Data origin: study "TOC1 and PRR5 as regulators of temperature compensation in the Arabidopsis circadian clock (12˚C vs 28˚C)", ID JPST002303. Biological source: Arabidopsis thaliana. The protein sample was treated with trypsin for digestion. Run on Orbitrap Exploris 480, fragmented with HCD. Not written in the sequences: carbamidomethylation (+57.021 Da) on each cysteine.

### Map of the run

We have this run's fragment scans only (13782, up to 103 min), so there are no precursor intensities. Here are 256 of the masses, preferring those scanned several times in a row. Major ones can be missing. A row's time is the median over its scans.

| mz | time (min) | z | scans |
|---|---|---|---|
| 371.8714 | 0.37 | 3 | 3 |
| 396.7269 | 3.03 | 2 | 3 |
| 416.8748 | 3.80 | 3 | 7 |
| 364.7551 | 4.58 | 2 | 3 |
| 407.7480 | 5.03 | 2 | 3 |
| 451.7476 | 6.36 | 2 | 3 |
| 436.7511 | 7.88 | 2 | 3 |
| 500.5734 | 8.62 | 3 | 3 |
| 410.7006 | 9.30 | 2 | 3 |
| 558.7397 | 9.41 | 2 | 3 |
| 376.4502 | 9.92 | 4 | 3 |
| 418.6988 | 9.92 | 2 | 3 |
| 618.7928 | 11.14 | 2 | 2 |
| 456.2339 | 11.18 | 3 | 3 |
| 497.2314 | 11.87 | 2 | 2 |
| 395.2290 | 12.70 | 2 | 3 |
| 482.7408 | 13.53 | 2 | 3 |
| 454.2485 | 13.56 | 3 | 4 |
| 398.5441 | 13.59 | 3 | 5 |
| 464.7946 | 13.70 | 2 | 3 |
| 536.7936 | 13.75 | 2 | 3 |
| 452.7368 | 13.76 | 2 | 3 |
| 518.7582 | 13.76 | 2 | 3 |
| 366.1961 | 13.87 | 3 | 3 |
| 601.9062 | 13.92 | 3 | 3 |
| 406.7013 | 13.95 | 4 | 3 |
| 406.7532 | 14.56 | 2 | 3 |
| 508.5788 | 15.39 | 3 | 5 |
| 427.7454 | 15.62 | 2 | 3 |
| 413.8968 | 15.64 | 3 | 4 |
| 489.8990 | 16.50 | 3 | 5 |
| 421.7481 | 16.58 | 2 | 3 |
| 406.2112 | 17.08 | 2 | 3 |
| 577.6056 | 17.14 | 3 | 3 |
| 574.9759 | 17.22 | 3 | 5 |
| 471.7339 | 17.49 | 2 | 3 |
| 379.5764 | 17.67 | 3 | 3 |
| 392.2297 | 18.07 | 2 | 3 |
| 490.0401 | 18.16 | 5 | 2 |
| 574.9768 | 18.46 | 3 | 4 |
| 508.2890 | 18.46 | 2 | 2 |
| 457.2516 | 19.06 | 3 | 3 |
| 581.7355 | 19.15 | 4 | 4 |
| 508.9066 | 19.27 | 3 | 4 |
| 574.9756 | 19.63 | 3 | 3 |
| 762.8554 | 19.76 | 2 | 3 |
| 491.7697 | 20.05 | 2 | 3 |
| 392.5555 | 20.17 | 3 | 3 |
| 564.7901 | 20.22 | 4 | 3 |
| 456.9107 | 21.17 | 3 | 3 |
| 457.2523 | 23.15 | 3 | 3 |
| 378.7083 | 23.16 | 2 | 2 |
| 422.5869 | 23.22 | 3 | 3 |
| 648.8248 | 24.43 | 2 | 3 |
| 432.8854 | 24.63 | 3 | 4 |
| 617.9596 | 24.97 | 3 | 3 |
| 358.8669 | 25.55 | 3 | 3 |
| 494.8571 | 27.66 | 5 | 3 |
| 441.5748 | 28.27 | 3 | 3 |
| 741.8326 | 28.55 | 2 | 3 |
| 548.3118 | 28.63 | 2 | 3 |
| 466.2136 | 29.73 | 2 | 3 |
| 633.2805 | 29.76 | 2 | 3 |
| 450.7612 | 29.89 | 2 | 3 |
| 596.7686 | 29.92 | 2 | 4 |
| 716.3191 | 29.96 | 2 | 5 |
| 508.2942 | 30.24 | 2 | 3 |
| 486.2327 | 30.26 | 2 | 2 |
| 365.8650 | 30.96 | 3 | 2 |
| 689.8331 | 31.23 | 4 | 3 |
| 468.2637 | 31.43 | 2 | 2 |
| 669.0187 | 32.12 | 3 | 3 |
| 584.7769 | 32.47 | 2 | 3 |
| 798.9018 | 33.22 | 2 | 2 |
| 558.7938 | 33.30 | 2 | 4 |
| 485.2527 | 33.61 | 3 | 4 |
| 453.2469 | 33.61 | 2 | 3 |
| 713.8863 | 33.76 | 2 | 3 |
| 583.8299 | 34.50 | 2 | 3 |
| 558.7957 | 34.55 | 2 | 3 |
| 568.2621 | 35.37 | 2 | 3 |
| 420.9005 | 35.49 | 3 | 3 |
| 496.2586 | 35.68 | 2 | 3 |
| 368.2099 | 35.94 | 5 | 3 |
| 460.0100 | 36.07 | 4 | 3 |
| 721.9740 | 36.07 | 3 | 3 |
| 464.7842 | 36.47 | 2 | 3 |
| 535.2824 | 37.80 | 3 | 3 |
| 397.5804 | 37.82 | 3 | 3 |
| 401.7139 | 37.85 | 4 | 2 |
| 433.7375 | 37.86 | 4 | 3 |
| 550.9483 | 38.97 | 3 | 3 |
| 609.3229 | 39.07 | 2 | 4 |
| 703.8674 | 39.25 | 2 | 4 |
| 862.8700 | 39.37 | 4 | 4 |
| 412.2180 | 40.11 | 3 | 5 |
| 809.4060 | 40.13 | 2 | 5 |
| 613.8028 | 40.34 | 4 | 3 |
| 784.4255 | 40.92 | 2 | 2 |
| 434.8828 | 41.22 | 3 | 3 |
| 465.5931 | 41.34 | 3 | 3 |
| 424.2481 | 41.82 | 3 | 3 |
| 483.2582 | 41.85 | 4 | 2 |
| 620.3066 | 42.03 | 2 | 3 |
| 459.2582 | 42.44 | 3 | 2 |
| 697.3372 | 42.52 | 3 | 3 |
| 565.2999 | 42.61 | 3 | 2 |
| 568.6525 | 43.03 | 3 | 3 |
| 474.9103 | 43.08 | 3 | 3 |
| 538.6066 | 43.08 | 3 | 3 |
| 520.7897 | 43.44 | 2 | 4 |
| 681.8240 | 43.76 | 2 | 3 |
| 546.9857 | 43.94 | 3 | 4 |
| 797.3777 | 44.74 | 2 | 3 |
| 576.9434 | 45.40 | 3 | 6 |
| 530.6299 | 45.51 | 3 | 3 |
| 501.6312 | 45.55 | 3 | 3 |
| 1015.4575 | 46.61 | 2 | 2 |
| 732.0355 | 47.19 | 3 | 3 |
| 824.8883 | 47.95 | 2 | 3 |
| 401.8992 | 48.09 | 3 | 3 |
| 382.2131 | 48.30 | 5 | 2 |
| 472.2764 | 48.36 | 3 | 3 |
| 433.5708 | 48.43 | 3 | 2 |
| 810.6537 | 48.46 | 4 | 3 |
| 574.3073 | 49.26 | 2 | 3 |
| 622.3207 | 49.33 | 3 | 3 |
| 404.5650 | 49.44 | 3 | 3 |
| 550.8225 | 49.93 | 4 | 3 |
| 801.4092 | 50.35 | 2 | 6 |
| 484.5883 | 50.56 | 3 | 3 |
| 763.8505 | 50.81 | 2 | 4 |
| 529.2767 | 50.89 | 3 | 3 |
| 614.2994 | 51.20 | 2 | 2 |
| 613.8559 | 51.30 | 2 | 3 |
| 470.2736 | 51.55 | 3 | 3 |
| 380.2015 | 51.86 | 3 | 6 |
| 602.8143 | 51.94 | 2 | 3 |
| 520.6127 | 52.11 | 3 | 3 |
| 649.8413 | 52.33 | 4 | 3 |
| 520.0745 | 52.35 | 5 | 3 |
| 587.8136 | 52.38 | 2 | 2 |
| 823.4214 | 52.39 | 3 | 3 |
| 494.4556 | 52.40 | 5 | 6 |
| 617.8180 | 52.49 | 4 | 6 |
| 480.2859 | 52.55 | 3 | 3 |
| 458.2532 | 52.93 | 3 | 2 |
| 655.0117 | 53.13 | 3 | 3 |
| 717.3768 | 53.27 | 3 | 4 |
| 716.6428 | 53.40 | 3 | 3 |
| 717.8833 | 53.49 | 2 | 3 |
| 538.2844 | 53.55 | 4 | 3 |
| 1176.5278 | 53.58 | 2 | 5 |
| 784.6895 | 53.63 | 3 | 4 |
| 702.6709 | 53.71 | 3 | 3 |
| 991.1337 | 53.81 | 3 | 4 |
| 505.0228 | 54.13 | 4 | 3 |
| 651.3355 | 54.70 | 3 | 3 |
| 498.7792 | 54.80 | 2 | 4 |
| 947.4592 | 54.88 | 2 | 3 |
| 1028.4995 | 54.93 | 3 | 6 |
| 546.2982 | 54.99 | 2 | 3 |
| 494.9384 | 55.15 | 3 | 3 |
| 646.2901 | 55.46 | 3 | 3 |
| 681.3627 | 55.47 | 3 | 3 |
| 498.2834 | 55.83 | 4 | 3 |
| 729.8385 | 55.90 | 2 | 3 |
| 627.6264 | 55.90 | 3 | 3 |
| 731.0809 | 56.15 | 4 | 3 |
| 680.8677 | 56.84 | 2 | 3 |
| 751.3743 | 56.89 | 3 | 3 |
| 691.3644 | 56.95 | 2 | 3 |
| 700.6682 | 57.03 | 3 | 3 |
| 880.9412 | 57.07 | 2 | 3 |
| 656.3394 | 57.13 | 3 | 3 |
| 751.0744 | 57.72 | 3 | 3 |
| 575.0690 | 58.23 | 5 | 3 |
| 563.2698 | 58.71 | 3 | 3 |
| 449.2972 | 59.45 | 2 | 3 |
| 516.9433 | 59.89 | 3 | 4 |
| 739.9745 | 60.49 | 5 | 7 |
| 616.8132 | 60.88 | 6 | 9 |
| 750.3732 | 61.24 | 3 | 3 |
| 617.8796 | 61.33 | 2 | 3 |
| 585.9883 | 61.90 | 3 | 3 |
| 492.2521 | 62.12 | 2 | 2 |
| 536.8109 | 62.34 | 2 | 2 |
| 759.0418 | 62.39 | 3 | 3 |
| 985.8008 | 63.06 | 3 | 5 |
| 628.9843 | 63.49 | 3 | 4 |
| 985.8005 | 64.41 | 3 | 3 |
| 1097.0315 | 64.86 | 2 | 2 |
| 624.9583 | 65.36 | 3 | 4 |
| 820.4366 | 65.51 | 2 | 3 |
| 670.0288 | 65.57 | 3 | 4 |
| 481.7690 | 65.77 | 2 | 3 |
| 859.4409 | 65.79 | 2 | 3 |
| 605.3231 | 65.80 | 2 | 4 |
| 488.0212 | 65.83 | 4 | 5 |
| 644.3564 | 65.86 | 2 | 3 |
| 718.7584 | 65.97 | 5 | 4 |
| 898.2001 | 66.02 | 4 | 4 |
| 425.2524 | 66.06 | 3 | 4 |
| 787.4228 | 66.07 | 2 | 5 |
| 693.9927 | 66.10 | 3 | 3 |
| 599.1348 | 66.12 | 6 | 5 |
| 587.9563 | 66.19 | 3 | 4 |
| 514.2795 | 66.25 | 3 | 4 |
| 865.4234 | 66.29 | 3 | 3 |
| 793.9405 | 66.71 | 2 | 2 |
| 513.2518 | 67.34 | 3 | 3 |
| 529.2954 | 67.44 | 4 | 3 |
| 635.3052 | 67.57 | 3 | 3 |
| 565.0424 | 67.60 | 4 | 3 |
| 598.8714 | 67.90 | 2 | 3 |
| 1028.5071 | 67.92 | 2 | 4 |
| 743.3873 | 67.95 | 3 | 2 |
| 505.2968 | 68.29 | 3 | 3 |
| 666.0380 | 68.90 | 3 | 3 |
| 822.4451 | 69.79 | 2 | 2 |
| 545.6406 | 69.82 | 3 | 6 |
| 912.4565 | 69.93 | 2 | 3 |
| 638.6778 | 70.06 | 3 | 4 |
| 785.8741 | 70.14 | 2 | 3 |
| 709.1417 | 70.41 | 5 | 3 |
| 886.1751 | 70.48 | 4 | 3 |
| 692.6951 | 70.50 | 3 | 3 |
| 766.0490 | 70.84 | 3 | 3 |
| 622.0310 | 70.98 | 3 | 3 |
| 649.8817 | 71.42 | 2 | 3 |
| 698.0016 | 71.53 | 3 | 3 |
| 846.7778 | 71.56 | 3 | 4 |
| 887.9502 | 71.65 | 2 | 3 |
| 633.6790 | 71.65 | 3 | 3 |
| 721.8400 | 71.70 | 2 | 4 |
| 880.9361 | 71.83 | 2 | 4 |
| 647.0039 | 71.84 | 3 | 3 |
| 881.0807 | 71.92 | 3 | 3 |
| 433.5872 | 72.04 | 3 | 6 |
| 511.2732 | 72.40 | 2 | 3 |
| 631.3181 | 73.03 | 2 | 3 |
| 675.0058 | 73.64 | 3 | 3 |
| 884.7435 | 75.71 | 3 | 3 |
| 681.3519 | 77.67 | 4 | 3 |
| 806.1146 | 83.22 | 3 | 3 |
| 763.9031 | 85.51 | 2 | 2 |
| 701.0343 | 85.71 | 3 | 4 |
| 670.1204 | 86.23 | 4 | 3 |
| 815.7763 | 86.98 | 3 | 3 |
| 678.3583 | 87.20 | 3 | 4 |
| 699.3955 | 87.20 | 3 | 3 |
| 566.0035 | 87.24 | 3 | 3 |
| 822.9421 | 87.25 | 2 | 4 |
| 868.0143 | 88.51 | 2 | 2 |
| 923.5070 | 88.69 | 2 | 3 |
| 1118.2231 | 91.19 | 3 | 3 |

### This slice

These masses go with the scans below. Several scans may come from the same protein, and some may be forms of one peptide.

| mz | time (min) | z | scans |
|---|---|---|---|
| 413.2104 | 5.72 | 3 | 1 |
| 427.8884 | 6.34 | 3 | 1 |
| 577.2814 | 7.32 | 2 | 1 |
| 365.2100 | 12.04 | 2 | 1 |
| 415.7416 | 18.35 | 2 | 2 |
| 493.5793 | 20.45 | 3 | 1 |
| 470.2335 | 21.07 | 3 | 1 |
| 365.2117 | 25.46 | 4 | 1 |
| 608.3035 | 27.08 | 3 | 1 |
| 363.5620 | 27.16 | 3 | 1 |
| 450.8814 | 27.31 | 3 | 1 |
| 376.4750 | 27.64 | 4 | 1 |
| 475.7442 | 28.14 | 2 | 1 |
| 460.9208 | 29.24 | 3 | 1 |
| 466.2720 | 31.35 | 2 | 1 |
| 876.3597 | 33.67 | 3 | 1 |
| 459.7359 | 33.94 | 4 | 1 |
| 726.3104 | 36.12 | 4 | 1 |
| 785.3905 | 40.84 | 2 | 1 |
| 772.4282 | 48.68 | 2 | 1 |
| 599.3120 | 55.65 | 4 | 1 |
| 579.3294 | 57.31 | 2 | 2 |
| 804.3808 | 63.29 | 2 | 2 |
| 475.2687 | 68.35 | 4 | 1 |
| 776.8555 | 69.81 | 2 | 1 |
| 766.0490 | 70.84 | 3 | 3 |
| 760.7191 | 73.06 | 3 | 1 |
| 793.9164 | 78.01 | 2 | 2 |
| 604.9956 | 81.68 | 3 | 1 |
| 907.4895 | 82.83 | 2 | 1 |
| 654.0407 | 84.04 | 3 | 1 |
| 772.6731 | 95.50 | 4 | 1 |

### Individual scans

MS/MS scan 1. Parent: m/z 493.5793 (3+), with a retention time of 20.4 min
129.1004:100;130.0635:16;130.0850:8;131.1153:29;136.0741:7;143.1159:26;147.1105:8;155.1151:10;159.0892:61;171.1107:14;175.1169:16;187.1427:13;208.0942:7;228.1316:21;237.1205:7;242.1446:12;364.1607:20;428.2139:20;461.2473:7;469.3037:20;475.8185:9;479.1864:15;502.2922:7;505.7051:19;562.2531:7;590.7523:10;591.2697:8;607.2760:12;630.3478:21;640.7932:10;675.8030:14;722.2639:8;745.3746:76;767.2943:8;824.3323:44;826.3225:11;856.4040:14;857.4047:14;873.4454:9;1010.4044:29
Top candidate: KAVGIWGCKDCGK (prob. 99%)
Source protein: Large ribosomal subunit protein eL43y (RPL37AC, Q8RXU5)
Assigned peaks:
y1-H2O: 129.1004
y1-NH3: 130.0850
y1: 147.1105
imm. W: 159.0892
int(AVG): 228.1316
y3: 364.1607
b8-NH3²⁺: 428.2139
b5: 469.3037
y4: 479.1864
y8²⁺: 505.7051
y9²⁺: 562.2531
y10²⁺: 590.7523
y5: 607.2760
y12²⁺: 675.8030
y6: 767.2943
y7: 824.3323
y8: 1010.4044

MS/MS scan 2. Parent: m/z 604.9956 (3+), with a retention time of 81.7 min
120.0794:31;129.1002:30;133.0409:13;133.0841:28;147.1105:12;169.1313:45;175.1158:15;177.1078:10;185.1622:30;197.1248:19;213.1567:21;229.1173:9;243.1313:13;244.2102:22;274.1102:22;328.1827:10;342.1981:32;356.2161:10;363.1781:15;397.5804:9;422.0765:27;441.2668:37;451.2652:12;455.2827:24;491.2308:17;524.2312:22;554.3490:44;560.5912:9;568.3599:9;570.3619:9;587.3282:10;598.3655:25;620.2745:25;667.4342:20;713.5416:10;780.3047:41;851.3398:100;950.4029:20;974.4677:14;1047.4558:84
Top candidate: IVVELIVPVACEQGMR (prob. 98%)
Source protein: Elongation factor Tu, chloroplastic (TUFA, P17745)
Assigned peaks:
imm. C(cam): 133.0409
int(VP-CO): 169.1313
y1: 175.1158
a2: 185.1622
int(VP): 197.1248
b2: 213.1567
int(VE): 229.1173
int(EL): 243.1313
int(VVE): 328.1827
int(VEL): 342.1981
int(ELI): 356.2161
y3: 363.1781
b4: 441.2668
int(VELI): 455.2827
y4: 491.2308
y9²⁺: 524.2312
b5: 554.3490
y5: 620.2745
b6: 667.4342
y6: 780.3047
y7: 851.3398
y8: 950.4029
y9: 1047.4558

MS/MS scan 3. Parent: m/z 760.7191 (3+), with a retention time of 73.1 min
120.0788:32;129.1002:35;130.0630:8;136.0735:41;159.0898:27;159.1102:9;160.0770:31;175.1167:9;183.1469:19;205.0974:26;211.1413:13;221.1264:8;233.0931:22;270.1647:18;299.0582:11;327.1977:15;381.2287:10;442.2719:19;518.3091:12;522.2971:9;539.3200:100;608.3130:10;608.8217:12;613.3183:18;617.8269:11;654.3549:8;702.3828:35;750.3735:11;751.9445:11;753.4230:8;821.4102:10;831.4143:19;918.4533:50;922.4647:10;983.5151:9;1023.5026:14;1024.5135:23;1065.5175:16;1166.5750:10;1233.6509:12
Top candidate: MTPTKPMVVETFSEYPPLGR (prob. 90%)
Source protein: Elongation factor 1-alpha 1 (A1, P0DH99)
Assigned peaks:
imm. F: 120.0788
imm. Y: 136.0735
y1: 175.1167
int(PL-CO): 183.1469
a2: 205.0974
int(PL): 211.1413
b2: 233.0931
y5²⁺: 270.1647
int(PTK): 327.1977
y4: 442.2719
y5-NH3: 522.2971
y5: 539.3200
int(PTKPMV): 654.3549
y6: 702.3828
y7: 831.4143
y8: 918.4533
y18²⁺: 1024.5135
y9: 1065.5175
y10: 1166.5750

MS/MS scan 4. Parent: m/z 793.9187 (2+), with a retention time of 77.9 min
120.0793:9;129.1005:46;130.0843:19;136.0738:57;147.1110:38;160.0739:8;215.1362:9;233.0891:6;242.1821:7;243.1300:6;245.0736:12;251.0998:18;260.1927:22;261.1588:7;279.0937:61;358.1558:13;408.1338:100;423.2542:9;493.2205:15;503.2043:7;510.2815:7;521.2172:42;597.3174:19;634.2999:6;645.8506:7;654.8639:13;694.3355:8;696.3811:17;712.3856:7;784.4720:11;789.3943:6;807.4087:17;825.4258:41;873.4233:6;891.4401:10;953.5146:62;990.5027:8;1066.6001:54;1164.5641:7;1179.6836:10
Top candidate: YDEIIKEVSSYLK (prob. 99%)
Source protein: Elongation factor 1-alpha 1 (A1, P0DH99)
Assigned peaks:
y1-H2O: 129.1005
y1-NH3: 130.0843
imm. Y: 136.0738
y1: 147.1110
int(EI-CO): 215.1362
y2-H2O: 242.1821
int(EI): 243.1300
int(DE): 245.0736
a2: 251.0998
y2: 260.1927
b2: 279.0937
int(DEI): 358.1558
b3: 408.1338
y3: 423.2542
a4: 493.2205
b4-H2O: 503.2043
y4: 510.2815
b4: 521.2172
y5: 597.3174
b5: 634.2999
y11²⁺: 654.8639
y6: 696.3811
y12²⁺: 712.3856
y7-H2O: 807.4087
y7: 825.4258
b7-H2O: 873.4233
b7: 891.4401
y8: 953.5146
b8: 990.5027
y9: 1066.6001
b10: 1164.5641
y10: 1179.6836

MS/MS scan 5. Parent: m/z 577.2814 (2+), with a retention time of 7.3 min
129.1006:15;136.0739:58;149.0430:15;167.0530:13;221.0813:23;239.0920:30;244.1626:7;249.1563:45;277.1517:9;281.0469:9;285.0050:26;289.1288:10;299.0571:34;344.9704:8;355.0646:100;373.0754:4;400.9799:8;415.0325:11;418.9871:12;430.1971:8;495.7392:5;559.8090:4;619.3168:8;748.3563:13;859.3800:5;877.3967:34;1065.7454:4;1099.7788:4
Top candidate: YLEESCKPK (prob. 99%)
Source protein: Cytochrome b-c1 complex subunit 6-1, mitochondrial (QCR6-1, Q0WWE3)
Assigned peaks:
y1-H2O: 129.1006
imm. Y: 136.0739
y2: 244.1626
a2: 249.1563
b2: 277.1517
y7-H2O²⁺: 430.1971
y8²⁺: 495.7392
y5: 619.3168
y6: 748.3563
y7-H2O: 859.3800
y7: 877.3967

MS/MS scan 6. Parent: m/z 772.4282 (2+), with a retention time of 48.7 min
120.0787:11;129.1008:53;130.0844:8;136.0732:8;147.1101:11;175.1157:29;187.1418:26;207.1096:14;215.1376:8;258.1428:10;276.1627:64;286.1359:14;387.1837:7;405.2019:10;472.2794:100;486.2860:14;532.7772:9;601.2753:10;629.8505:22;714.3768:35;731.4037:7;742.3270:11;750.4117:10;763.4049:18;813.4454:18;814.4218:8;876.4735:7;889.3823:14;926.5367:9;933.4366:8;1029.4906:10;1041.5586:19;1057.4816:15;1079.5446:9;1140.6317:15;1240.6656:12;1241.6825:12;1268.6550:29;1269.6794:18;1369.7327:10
Top candidate: VGETVDLVGLRETR (prob. 99%)
Source protein: Elongation factor Tu, chloroplastic (TUFA, P17745)
Assigned peaks:
a2: 129.1008
y1: 175.1157
a3: 258.1428
y2: 276.1627
b3: 286.1359
b4: 387.1837
y3: 405.2019
y8²⁺: 472.2794
b6: 601.2753
y11²⁺: 629.8505
y6-NH3: 714.3768
y6: 731.4037
parent-H2O²⁺: 763.4049
b8: 813.4454
y8-NH3: 926.5367
y9-NH3: 1041.5586
y10-NH3: 1140.6317
y11-H2O: 1240.6656
y11-NH3: 1241.6825
b12: 1268.6550
b13: 1369.7327

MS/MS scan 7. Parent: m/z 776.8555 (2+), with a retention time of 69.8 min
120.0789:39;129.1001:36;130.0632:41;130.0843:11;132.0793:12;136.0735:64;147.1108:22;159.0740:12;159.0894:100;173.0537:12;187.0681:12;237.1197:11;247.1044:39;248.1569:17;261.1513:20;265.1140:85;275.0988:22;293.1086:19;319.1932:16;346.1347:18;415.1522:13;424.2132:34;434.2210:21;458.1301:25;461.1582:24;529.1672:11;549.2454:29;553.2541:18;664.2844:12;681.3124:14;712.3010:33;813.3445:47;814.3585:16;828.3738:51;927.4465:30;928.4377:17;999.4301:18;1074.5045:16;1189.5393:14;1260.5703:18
Top candidate: EYADFVFQEYGGK (prob. 99%)
Source protein: Beta-glucosidase 23 (BGLU23, Q9SR37)
Assigned peaks:
imm. F: 120.0789
y1-H2O: 129.1001
y1-NH3: 130.0843
imm. Y: 136.0735
y1: 147.1108
int(AD-CO): 159.0740
int(AD): 187.0681
y3: 261.1513
a2: 265.1140
b2-H2O: 275.0988
b2: 293.1086
b3-H2O: 346.1347
y4: 424.2132
b4-H2O: 461.1582
y5: 553.2541
y6-NH3: 664.2844
y6: 681.3124
y7: 828.3738
y8: 927.4465
y9: 1074.5045
y10: 1189.5393
y11: 1260.5703

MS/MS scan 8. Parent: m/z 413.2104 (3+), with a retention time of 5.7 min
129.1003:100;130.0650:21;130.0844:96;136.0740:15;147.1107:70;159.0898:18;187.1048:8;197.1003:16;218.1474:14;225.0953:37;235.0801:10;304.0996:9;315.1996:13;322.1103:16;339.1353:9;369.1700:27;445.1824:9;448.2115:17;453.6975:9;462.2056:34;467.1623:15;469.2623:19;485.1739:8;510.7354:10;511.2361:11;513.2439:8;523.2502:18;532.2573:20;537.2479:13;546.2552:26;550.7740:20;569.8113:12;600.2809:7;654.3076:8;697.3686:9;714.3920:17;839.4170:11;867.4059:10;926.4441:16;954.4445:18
Top candidate: HSNGQGRWPAK (prob. 99%)
Source protein: Large ribosomal subunit protein uL22z (RPL17A, Q93VI3) (or a close relative)
Assigned peaks:
y1-H2O: 129.1003
y1-NH3: 130.0844
y1: 147.1107
imm. W: 159.0898
a2: 197.1003
y2: 218.1474
b2: 225.0953
y3: 315.1996
b3-NH3: 322.1103
b3: 339.1353
b7²⁺: 369.1700
b8-NH3²⁺: 453.6975
b8²⁺: 462.2056
b9²⁺: 510.7354
b9²⁺ isotope: 511.2361
b10-H2O²⁺: 537.2479
b10²⁺: 546.2552
y10²⁺: 550.7740
y6-NH3: 697.3686
y6: 714.3920

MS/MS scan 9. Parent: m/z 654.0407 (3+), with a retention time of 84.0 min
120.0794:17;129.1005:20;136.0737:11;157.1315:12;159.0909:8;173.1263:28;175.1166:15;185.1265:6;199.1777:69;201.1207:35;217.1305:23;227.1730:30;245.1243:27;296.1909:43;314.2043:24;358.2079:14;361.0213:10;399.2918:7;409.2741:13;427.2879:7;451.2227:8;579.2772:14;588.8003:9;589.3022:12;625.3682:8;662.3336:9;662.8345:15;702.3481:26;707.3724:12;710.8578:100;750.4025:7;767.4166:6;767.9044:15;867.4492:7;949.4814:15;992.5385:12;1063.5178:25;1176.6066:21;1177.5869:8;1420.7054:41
Top candidate: ILSLLPFLNNQKQFER (prob. 99%)
Source protein: Small ribosomal subunit protein bS18c (rps18, P56807)
Assigned peaks:
imm. F: 120.0794
int(LS-CO): 173.1263
y1: 175.1166
a2: 199.1777
int(LS): 201.1207
int(PF-CO): 217.1305
b2: 227.1730
int(PF): 245.1243
b3-H2O: 296.1909
b3: 314.2043
int(LPF): 358.2079
a4: 399.2918
b4-H2O: 409.2741
b4: 427.2879
y3: 451.2227
y4: 579.2772
y9²⁺: 588.8003
y9²⁺ isotope: 589.3022
y10²⁺: 662.3336
y10²⁺ isotope: 662.8345
y11-NH3²⁺: 702.3481
y5: 707.3724
y11²⁺: 710.8578
y12²⁺: 767.4166
y14²⁺: 867.4492
y7: 949.4814
y8: 1063.5178
y9: 1176.6066
y11: 1420.7054

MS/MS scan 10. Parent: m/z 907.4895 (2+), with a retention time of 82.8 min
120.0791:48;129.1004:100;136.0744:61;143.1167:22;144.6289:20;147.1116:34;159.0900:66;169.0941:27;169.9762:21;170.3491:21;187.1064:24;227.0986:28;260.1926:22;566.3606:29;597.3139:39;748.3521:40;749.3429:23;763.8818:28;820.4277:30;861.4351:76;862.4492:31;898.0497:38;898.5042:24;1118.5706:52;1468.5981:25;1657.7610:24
Compared with scan 4, this peptide measures about 227.14 Da heavier. Recurring here: that scan's y1, y2 and y5. Moved by the same mass: that scan's b4 to 748.3521 (b6 here), b5 to 861.4351 (b7 here), b7 to 1118.5706 (b9 here).
Top candidate: ARYDEIIKEVSSYLK (prob. 90%)
Source protein: Elongation factor 1-alpha 1 (A1, P0DH99)
Assigned peaks:
y1-H2O: 129.1004
imm. Y: 136.0744
y1: 147.1116
y2: 260.1926
y5: 597.3139
b6: 748.3521
b7: 861.4351
b9: 1118.5706

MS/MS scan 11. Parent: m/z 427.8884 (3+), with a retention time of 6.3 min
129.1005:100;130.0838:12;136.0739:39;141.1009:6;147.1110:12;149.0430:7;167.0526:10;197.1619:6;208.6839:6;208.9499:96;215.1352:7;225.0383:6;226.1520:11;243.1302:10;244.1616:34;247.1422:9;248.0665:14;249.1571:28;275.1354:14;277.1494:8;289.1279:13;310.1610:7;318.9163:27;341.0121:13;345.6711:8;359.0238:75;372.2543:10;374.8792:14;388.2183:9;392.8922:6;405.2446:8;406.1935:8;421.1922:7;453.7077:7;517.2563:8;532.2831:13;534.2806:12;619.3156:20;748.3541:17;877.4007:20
Against scan 5, the neutral mass is about 128.10 Da heavier. The peaks in common include that scan's y2, y5, y6 and y7. Moved by the same mass: that scan's b2 to 405.2446 (b3 here).
Top candidate: KYLEESCKPK (prob. 99%)
Source protein: Cytochrome b-c1 complex subunit 6-1, mitochondrial (QCR6-1, Q0WWE3)
Assigned peaks:
y1-H2O: 129.1005
y1-NH3: 130.0838
imm. Y: 136.0739
y1: 147.1110
y2-H2O: 226.1520
y2: 244.1616
b2-NH3: 275.1354
y5²⁺: 310.1610
y3: 372.2543
b3-NH3: 388.2183
b3: 405.2446
int(YLE): 406.1935
b4-NH3: 517.2563
y4: 532.2831
b4: 534.2806
y5: 619.3156
y6: 748.3541
y7: 877.4007

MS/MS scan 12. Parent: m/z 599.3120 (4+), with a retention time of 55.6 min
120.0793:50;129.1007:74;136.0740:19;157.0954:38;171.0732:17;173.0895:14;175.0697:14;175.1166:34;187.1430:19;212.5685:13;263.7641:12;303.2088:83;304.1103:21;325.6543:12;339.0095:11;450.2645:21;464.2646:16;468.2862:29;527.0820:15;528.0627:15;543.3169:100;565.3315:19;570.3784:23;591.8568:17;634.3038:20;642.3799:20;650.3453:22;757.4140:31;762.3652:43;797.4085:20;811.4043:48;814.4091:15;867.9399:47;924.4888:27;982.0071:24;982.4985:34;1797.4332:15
Top candidate: VGSSTDLITQRVEFVQESDKR (prob. 90%)
Source protein: DEAD-box ATP-dependent RNA helicase 11 (RH11, Q8LA13)
Assigned peaks:
imm. F: 120.0793
a2: 129.1007
b2: 157.0954
int(SS): 175.0697
y1: 175.1166
y2: 303.2088
int(STD): 304.1103
y5: 634.3038
y6: 762.3652
y13²⁺: 811.4043
y14²⁺: 867.9399
y15²⁺: 924.4888
y16²⁺: 982.0071

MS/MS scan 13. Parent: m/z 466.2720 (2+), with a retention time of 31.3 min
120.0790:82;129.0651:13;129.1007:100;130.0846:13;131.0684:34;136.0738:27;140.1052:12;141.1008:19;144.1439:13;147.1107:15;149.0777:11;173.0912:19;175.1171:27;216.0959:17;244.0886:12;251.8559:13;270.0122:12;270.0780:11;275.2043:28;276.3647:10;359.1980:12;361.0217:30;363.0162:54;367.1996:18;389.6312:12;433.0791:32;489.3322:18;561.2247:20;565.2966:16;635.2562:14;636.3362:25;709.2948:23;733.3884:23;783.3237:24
Top candidate: no confident match

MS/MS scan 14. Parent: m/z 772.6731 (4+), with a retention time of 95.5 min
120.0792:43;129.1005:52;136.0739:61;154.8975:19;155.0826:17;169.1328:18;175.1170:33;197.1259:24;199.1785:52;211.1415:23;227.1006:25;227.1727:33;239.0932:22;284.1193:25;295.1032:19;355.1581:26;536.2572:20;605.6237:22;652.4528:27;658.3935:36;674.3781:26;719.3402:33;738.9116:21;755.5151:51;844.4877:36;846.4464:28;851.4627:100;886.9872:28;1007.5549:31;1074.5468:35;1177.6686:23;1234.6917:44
Top candidate: LLEPVYMVEIQAPEGALGGIYSVLNQKR (prob. 90%)
Source protein: Elongation factor 2 (LOS1, Q9ASR1)
Assigned peaks:
imm. Y: 136.0739
int(PV-CO): 169.1328
y1: 175.1170
int(PV): 197.1259
a2: 199.1785
int(EP): 227.1006
b2: 227.1727
int(PEG): 284.1193
int(APEG): 355.1581
y5: 658.3935
y12²⁺: 674.3781
int(PVYMVE): 719.3402
y7: 844.4877
b7: 846.4464
y16²⁺: 851.4627
y17²⁺: 886.9872
y8: 1007.5549
b9: 1074.5468
y10: 1177.6686
y11: 1234.6917

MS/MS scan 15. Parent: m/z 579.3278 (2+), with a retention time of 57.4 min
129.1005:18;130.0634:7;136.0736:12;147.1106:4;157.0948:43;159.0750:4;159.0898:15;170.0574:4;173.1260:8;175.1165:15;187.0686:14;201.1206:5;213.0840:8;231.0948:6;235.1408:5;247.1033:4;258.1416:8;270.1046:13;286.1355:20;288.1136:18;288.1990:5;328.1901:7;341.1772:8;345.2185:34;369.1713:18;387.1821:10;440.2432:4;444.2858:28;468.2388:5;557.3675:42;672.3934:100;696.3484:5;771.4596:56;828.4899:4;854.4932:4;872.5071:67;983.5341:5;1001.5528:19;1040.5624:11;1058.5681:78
Against scan 6, this peptide measures about 386.20 Da lighter. The peaks in common include scan 6's b3, b4 and y1. Shifted by that mass: that scan's b13 to 983.5341 (b10 here).
Top candidate: VGETVDLVGLR (prob. 99%)
Source protein: Elongation factor Tu, chloroplastic (TUFA, P17745)
Assigned peaks:
a2: 129.1005
b2: 157.0948
int(GE-CO): 159.0750
int(TV-CO): 173.1260
y1: 175.1165
int(GE): 187.0686
int(TV): 201.1206
int(ET-H2O): 213.0840
int(ET): 231.0948
a3: 258.1416
int(GET-H2O): 270.1046
b3: 286.1355
int(GET): 288.1136
y2: 288.1990
y6-NH3²⁺: 328.1901
y3: 345.2185
b4-H2O: 369.1713
b4: 387.1821
y4: 444.2858
b5-H2O: 468.2388
y5: 557.3675
y6: 672.3934
b7-H2O: 696.3484
y7: 771.4596
y8-H2O: 854.4932
y8: 872.5071
b10: 983.5341
y9: 1001.5528
y10-H2O: 1040.5624
y10: 1058.5681

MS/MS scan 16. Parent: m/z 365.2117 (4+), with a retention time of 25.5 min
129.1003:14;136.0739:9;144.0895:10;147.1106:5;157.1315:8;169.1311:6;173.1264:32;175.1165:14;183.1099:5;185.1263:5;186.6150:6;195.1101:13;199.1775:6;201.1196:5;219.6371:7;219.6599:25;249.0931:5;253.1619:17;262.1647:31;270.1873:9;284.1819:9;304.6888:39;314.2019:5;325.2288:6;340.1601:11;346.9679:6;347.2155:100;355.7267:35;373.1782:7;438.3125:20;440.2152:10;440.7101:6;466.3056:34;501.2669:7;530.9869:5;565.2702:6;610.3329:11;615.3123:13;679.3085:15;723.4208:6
Top candidate: IRPVLTVNKM[Oxidation]DR (prob. 99%)
Source protein: Elongation factor 2 (LOS1, Q9ASR1)
Assigned peaks:
y1: 175.1165
b2-NH3: 253.1619
b2: 270.1873
int(VLT): 314.2019
y5²⁺: 340.1601
y3-CH4SO: 373.1782
a4: 438.3125
y7²⁺: 440.2152
b4: 466.3056
y4: 565.2702
y5-CH4SO: 615.3123
y5: 679.3085

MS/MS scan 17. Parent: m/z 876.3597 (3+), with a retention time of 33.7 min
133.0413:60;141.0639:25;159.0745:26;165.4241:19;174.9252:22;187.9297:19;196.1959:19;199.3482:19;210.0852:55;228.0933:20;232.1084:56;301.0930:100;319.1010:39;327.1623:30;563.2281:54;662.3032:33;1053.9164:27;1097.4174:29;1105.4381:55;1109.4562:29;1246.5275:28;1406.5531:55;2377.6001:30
Top candidate: GTCVSASNCANVCHNEGFVGGNCR (prob. 90%)
Source protein: Defensin-like protein 2 (PDF2.2, Q39182)
Assigned peaks:
imm. C(cam): 133.0413
b2-H2O: 141.0639
b2: 159.0745
b3-H2O: 301.0930
b3: 319.1010
y5: 563.2281
y6: 662.3032
y20²⁺: 1105.4381
y10: 1109.4562
y11: 1246.5275
y12: 1406.5531

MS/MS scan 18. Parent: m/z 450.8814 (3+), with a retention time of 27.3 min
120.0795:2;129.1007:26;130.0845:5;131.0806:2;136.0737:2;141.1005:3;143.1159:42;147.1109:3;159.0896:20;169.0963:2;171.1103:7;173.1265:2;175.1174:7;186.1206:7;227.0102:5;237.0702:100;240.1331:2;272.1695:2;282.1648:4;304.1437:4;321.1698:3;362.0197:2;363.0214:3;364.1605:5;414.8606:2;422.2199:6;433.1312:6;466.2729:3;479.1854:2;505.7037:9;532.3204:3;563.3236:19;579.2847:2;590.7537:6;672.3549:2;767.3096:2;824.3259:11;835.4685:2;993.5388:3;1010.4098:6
Relative to scan 1, the neutral mass is about 128.09 Da lighter. Shared peaks include scan 1's y1, y3, y4, y6, y7, y8, y8²⁺ and y10²⁺.
Top candidate: AVGIWGCKDCGK (prob. 99%)
Source protein: Large ribosomal subunit protein eL43y (RPL37AC, Q8RXU5)
Assigned peaks:
y1-H2O: 129.1007
y1-NH3: 130.0845
a2: 143.1159
y1: 147.1109
imm. W: 159.0896
b2: 171.1103
y2-H2O: 186.1206
y5²⁺: 304.1437
y3: 364.1605
y4: 479.1854
y8²⁺: 505.7037
y10²⁺: 590.7537
y6: 767.3096
y7: 824.3259
y8: 1010.4098

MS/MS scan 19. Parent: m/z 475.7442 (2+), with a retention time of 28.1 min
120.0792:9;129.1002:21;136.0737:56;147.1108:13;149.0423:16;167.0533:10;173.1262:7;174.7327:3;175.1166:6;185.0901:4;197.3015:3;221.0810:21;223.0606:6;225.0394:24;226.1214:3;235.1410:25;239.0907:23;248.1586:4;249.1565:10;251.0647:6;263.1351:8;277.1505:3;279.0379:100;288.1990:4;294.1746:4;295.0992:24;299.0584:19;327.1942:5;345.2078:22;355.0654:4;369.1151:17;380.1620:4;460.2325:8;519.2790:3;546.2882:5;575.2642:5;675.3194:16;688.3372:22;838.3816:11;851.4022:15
Top candidate: VYLDDPTK (prob. 99%)
Source protein: MATH domain-containing protein (AXX17_At2g21090, A0A384KF20)
Assigned peaks:
y1-H2O: 129.1002
imm. Y: 136.0737
y1: 147.1108
a2: 235.1410
y2: 248.1586
b2: 263.1351
y3-H2O: 327.1942
y3: 345.2078
y4: 460.2325
y5: 575.2642
y6: 688.3372
y7: 851.4022

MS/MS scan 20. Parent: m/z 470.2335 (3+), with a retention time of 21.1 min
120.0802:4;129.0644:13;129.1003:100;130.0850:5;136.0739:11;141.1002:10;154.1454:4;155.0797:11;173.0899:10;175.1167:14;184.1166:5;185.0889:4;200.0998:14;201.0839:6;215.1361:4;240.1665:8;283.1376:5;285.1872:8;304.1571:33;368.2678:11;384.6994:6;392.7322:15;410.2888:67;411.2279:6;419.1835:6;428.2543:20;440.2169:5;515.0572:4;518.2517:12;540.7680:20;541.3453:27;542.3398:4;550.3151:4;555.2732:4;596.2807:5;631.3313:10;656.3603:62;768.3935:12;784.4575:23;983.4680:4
Top candidate: GAAEPSQHLVDER (prob. 99%)
Source protein: MATH domain-containing protein (AXX17_At2g21090, A0A384KF20)
Assigned peaks:
b2: 129.0644
y1: 175.1167
b3: 200.0998
y2: 304.1571
y6²⁺: 384.6994
y3: 419.1835
y7-NH3²⁺: 440.2169
y4: 518.2517
y9²⁺: 540.7680
y10-H2O²⁺: 596.2807
y5: 631.3313
y6: 768.3935
y8: 983.4680

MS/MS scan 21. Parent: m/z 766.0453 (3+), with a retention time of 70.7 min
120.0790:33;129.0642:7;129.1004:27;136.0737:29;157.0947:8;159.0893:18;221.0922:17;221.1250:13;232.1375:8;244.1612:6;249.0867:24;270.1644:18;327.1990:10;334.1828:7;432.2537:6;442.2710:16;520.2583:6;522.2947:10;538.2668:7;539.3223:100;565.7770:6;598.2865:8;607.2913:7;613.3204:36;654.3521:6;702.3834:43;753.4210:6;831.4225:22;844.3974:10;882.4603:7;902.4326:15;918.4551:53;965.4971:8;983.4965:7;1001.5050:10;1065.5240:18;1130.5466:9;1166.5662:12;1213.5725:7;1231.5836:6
Compared with scan 3, this peptide measures about 15.98 Da heavier. The peaks in common include scan 3's y4, y5, y5²⁺, y6, y7, y8, y9 and y10.
Top candidate: M[Oxidation]TPTKPMVVETFSEYPPLGR (prob. 85%) or something else (prob. 15%)
Source protein: Elongation factor 1-alpha 1 (A1, P0DH99)
Assigned peaks:
imm. F: 120.0790
imm. Y: 136.0737
a2: 221.0922
y2: 232.1375
b2: 249.0867
y5²⁺: 270.1644
int(PTK): 327.1990
y4: 442.2710
y5-NH3: 522.2947
y5: 539.3223
b10²⁺: 565.7770
b11-H2O²⁺: 607.2913
int(PTKPMV): 654.3521
y6: 702.3834
y7: 831.4225
b8: 902.4326
y8: 918.4551
b9-H2O: 983.4965
b9: 1001.5050
y9: 1065.5240
b10: 1130.5466
y10: 1166.5662
b11-H2O: 1213.5725
b11: 1231.5836

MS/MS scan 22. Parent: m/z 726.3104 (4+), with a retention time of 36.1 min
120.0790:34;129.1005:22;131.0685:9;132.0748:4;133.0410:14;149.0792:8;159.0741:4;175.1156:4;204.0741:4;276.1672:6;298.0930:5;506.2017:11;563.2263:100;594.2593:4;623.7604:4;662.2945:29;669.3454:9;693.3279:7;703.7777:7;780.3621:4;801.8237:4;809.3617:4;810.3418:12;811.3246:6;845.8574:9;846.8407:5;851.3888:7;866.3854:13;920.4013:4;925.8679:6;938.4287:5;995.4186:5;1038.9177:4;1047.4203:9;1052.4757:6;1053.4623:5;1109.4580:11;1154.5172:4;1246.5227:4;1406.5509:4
Relative to scan 17, the neutral mass is about 275.16 Da heavier. Shared peaks include scan 17's y5, y6, y10, y11 and y12. Moved by the same mass: scan 17's b3 to 594.2593 (b5 here).
Top candidate: FKGTCVSASNCANVCHNEGFVGGNCR (prob. 99%)
Source protein: Defensin-like protein 2 (PDF2.2, Q39182)
Assigned peaks:
imm. F: 120.0790
imm. C(cam): 133.0410
int(GT): 159.0741
y1: 175.1156
b2: 276.1672
int(CH): 298.0930
y4: 506.2017
y5: 563.2263
b5: 594.2593
y11²⁺: 623.7604
y6: 662.2945
b6: 693.3279
y12²⁺: 703.7777
b7: 780.3621
y14-NH3²⁺: 801.8237
y7: 809.3617
y14²⁺: 810.3418
y15²⁺: 845.8574
b8: 851.3888
y8: 866.3854
b9-H2O: 920.4013
y16²⁺: 925.8679
b9: 938.4287
y9: 995.4186
b19-NH3²⁺: 1038.9177
b19²⁺: 1047.4203
b10: 1052.4757
y10: 1109.4580
y11: 1246.5227
y12: 1406.5509

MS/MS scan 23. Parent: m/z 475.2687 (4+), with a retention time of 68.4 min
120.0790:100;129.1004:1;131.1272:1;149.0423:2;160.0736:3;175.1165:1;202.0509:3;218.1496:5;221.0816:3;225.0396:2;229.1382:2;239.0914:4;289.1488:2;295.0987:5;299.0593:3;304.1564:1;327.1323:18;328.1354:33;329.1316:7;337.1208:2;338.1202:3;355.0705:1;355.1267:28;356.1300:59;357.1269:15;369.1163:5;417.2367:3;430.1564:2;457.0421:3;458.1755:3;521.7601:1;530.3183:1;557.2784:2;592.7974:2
Top candidate: LVEHSEHPLAALALIER (prob. 90%)
Source protein: MATH domain-containing protein (AXX17_At2g21090, A0A384KF20)
Assigned peaks:
y1: 175.1165
y2: 304.1564
y3: 417.2367
b9²⁺: 521.7601
y4: 530.3183
b10²⁺: 557.2784
b11²⁺: 592.7974

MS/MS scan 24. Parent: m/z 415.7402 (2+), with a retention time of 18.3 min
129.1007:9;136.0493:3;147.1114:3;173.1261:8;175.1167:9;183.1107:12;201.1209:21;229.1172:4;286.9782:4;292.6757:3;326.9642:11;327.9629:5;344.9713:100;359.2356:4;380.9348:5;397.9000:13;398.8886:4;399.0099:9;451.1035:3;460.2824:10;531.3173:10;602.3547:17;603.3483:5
Top candidate: EVAATLAR (prob. 98%)
Source protein: Prohibitin-4, mitochondrial (PHB4, Q9LK25)
Assigned peaks:
y1: 175.1167
a2: 201.1209
b2: 229.1172
y6-H2O²⁺: 292.6757
y3: 359.2356
y4: 460.2824
y5: 531.3173
y6: 602.3547

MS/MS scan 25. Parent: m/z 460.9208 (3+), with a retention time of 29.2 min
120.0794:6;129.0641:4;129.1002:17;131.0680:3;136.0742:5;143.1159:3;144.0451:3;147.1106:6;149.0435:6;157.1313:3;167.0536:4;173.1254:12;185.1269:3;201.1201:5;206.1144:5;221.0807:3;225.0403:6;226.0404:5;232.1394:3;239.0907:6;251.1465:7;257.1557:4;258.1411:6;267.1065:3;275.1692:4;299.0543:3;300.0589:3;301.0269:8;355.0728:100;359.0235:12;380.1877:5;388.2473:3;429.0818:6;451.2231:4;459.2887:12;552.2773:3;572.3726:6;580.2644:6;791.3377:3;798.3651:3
Top candidate: LHEAETQLALQK (prob. 99%)
Source protein: MATH domain-containing protein (AXX17_At2g21090, A0A384KF20)
Assigned peaks:
y1-H2O: 129.1002
y1: 147.1106
b2: 251.1465
y2-H2O: 257.1557
y2-NH3: 258.1411
y2: 275.1692
b3: 380.1877
y3: 388.2473
b4: 451.2231
y4: 459.2887
y5: 572.3726
b5: 580.2644

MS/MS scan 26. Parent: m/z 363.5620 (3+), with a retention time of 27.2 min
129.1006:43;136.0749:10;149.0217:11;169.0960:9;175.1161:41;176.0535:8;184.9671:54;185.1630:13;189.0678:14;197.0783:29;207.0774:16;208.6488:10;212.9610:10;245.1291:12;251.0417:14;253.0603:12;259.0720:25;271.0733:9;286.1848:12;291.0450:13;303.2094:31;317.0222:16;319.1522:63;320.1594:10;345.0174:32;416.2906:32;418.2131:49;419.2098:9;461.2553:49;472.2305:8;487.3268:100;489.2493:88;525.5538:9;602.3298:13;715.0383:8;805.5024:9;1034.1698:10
Top candidate: RFNALAIKR (prob. 99%)
Source protein: Small ribosomal subunit protein uS13c (RPS13, P42732)
Assigned peaks:
y1: 175.1161
y3²⁺: 208.6488
b4²⁺: 245.1291
y2-NH3: 286.1848
y2: 303.2094
y3: 416.2906
b3: 418.2131
a4: 461.2553
y4: 487.3268
b4: 489.2493
b5: 602.3298

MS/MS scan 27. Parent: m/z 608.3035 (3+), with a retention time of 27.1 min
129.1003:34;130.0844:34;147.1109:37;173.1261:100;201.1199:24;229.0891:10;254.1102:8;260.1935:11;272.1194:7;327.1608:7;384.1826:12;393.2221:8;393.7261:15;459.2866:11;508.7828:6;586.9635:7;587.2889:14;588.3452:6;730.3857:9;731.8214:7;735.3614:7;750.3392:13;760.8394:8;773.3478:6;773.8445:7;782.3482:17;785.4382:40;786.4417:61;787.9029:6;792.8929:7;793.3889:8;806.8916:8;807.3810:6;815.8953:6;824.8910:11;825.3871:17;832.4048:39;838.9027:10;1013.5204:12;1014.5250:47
Top candidate: M[Oxidation]TDTRADEAERGITIK (prob. 90%)
Source protein: Elongation factor 2 (LOS1, Q9ASR1)
Assigned peaks:
y1-H2O: 129.1003
y1-NH3: 130.0844
y1: 147.1109
y2: 260.1935
y9²⁺: 508.7828
parent-CH4SO³⁺: 586.9635
y13²⁺: 730.3857
b13²⁺: 731.8214
b14-H2O²⁺: 773.3478
b14-NH3²⁺: 773.8445
b14²⁺: 782.3482
y14²⁺: 787.9029

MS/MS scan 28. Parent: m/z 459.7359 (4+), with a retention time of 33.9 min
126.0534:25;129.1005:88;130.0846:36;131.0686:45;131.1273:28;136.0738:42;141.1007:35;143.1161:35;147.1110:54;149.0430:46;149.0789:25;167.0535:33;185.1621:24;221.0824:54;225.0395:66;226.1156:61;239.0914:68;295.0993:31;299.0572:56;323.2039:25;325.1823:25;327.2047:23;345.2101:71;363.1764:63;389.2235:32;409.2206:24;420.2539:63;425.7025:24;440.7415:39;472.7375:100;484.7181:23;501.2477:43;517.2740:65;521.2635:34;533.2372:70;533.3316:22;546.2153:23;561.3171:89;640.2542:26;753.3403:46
Top candidate: none found

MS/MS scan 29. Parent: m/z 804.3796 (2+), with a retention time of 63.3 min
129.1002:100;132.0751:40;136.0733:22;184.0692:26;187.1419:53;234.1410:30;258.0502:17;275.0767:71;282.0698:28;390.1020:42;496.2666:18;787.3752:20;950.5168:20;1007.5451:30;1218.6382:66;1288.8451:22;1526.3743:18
Top candidate: NCDPNGPLMLYVSK (prob. 90%)
Source protein: Elongation factor 2 (LOS1, Q9ASR1)
Assigned peaks:
y1-H2O: 129.1002
imm. Y: 136.0733
y2: 234.1410
b2-NH3: 258.0502
b2: 275.0767
b3: 390.1020
y4: 496.2666
y8: 950.5168
y9: 1007.5451
y11: 1218.6382

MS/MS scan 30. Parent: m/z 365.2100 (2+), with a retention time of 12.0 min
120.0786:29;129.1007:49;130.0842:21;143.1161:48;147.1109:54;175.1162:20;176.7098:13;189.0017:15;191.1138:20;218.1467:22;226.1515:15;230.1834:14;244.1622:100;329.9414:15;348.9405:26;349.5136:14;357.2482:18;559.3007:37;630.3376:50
Top candidate: VASDLPK (prob. 99%)
Source protein: Elongation factor 2 (LOS1, Q9ASR1)
Assigned peaks:
y1-H2O: 129.1007
y1-NH3: 130.0842
a2: 143.1161
y1: 147.1109
y2-H2O: 226.1515
y2: 244.1622
y3: 357.2482
y5: 559.3007
y6: 630.3376

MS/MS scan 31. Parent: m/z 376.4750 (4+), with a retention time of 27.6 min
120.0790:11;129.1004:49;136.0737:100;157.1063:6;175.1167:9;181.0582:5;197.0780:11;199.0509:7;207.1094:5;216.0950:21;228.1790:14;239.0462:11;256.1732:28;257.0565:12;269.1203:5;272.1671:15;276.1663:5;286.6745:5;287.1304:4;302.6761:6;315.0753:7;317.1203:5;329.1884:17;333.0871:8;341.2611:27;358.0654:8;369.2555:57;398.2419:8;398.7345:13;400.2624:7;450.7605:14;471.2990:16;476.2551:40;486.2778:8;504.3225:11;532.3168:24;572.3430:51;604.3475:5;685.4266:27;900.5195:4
Top candidate: RVIYASQITAKPR (prob. 99%)
Source protein: Elongation factor 2 (LOS1, Q9ASR1)
Assigned peaks:
b2-NH3²⁺: 120.0790
imm. Y: 136.0737
y1-H2O: 157.1063
y1: 175.1167
int(SQ): 216.0950
a2: 228.1790
b2: 256.1732
int(ASQ-H2O): 269.1203
y2: 272.1671
y5²⁺: 286.6745
int(ASQ): 287.1304
a3: 341.2611
b3: 369.2555
y7-H2O²⁺: 398.2419
y7-NH3²⁺: 398.7345
y3: 400.2624
y8²⁺: 450.7605
y4: 471.2990
y9²⁺: 486.2778
a4: 504.3225
b4: 532.3168
y5: 572.3430
y6: 685.4266
y8: 900.5195

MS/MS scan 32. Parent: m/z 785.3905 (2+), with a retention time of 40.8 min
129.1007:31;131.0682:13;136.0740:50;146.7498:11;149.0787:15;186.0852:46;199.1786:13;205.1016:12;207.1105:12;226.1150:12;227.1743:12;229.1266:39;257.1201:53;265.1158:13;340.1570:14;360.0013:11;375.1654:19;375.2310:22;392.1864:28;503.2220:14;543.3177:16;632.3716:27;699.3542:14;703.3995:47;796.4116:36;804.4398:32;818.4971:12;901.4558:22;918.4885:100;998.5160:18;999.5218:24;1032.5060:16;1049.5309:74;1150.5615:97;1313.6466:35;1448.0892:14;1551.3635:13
Top candidate: AGGAYTMNTASAVTVR (prob. 90%)
Source protein: Large ribosomal subunit protein eL43y (RPL37AC, Q8RXU5) (or a close relative)
Assigned peaks:
imm. Y: 136.0740
b3: 186.0852
a4: 229.1266
b4: 257.1201
int(YT): 265.1158
y3: 375.2310
b6-H2O: 503.2220
y6: 632.3716
y7: 703.3995
y8: 804.4398
y9-NH3: 901.4558
y9: 918.4885
y10-NH3: 1032.5060
y10: 1049.5309
y11: 1150.5615
y12: 1313.6466

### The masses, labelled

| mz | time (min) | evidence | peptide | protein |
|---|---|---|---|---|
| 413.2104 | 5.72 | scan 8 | HSNGQGRWPAK | RPL17A (or a close relative) |
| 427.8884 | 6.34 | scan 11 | KYLEESCKPK | QCR6-1 |
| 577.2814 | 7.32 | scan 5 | YLEESCKPK | QCR6-1 |
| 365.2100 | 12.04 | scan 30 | VASDLPK | LOS1 |
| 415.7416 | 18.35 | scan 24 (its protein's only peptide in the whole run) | EVAATLAR | PHB4 (rests on one peptide) |
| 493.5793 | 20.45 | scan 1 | KAVGIWGCKDCGK | RPL37AC |
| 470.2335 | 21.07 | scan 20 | GAAEPSQHLVDER | MATH domain-containing protein (A0A384KF20) |
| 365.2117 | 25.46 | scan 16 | IRPVLTVNKM[Oxidation]DR | LOS1 |
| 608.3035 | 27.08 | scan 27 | M[Oxidation]TDTRADEAERGITIK | LOS1 |
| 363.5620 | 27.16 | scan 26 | RFNALAIKR | RPS13 |
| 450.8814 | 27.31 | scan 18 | AVGIWGCKDCGK | RPL37AC |
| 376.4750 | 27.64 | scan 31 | RVIYASQITAKPR | LOS1 |
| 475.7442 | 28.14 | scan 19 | VYLDDPTK | MATH domain-containing protein (A0A384KF20) |
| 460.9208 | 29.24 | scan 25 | LHEAETQLALQK | MATH domain-containing protein (A0A384KF20) |
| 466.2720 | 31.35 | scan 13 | unassigned | - |
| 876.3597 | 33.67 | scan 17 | GTCVSASNCANVCHNEGFVGGNCR | PDF2.2 |
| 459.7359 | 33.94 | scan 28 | unassigned | - |
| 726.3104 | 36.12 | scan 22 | FKGTCVSASNCANVCHNEGFVGGNCR | PDF2.2 |
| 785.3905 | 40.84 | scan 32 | AGGAYTMNTASAVTVR | RPL37AC (or a close relative) |
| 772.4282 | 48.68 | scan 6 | VGETVDLVGLRETR | TUFA |
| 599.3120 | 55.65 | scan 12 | VGSSTDLITQRVEFVQESDKR | RH11 |
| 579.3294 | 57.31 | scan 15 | VGETVDLVGLR | TUFA |
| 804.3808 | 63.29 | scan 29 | NCDPNGPLMLYVSK | LOS1 |
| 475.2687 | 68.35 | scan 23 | LVEHSEHPLAALALIER | MATH domain-containing protein (A0A384KF20) |
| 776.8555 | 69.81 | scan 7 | EYADFVFQEYGGK | BGLU23 |
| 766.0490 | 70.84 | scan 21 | M[Oxidation]TPTKPMVVETFSEYPPLGR | A1 |
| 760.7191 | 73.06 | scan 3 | MTPTKPMVVETFSEYPPLGR | A1 |
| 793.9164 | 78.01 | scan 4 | YDEIIKEVSSYLK | A1 |
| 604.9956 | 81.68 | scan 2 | IVVELIVPVACEQGMR | TUFA |
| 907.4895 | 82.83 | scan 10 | ARYDEIIKEVSSYLK | A1 |
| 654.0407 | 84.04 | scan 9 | ILSLLPFLNNQKQFER | rps18 |
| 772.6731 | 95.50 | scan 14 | LLEPVYMVEIQAPEGALGGIYSVLNQKR | LOS1 |

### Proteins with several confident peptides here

- Scans 1, 18 and 32: 3 peptides of Large ribosomal subunit protein eL43y (RPL37AC, Q8RXU5). These scans cover residues 50-62 and 65-80 of its 92 residues. 1 of the peptides could also come from a close relative.
- Scans 2, 6 and 15: 3 peptides of Elongation factor Tu, chloroplastic (TUFA, P17745). These scans cover residues 316-329 and 441-456 of its 476 residues.
- Scans 3, 4, 10 and 21: 3 peptides of Elongation factor 1-alpha 1 (A1, P0DH99). These scans cover residues 165-179 and 392-411 of its 449 residues.
- Scans 5 and 11: 2 peptides of Cytochrome b-c1 complex subunit 6-1, mitochondrial (QCR6-1, Q0WWE3). These scans cover residues 11-20 of its 69 residues.
- Scans 14, 16, 27, 29, 30 and 31: 6 peptides of Elongation factor 2 (LOS1, Q9ASR1). These scans cover residues 56-71, 151-162, 369-382, 497-503 and 712-752 of its 843 residues.
- Scans 17 and 22: 2 peptides of Defensin-like protein 2 (PDF2.2, Q39182). These scans cover residues 40-65 of its 77 residues.
- Scans 19, 20, 23 and 25: 4 peptides of MATH domain-containing protein (AXX17_At2g21090, A0A384KF20). These scans cover residues 784-791, 879-891, 1007-1023 and 1456-1467 of its 1674 residues.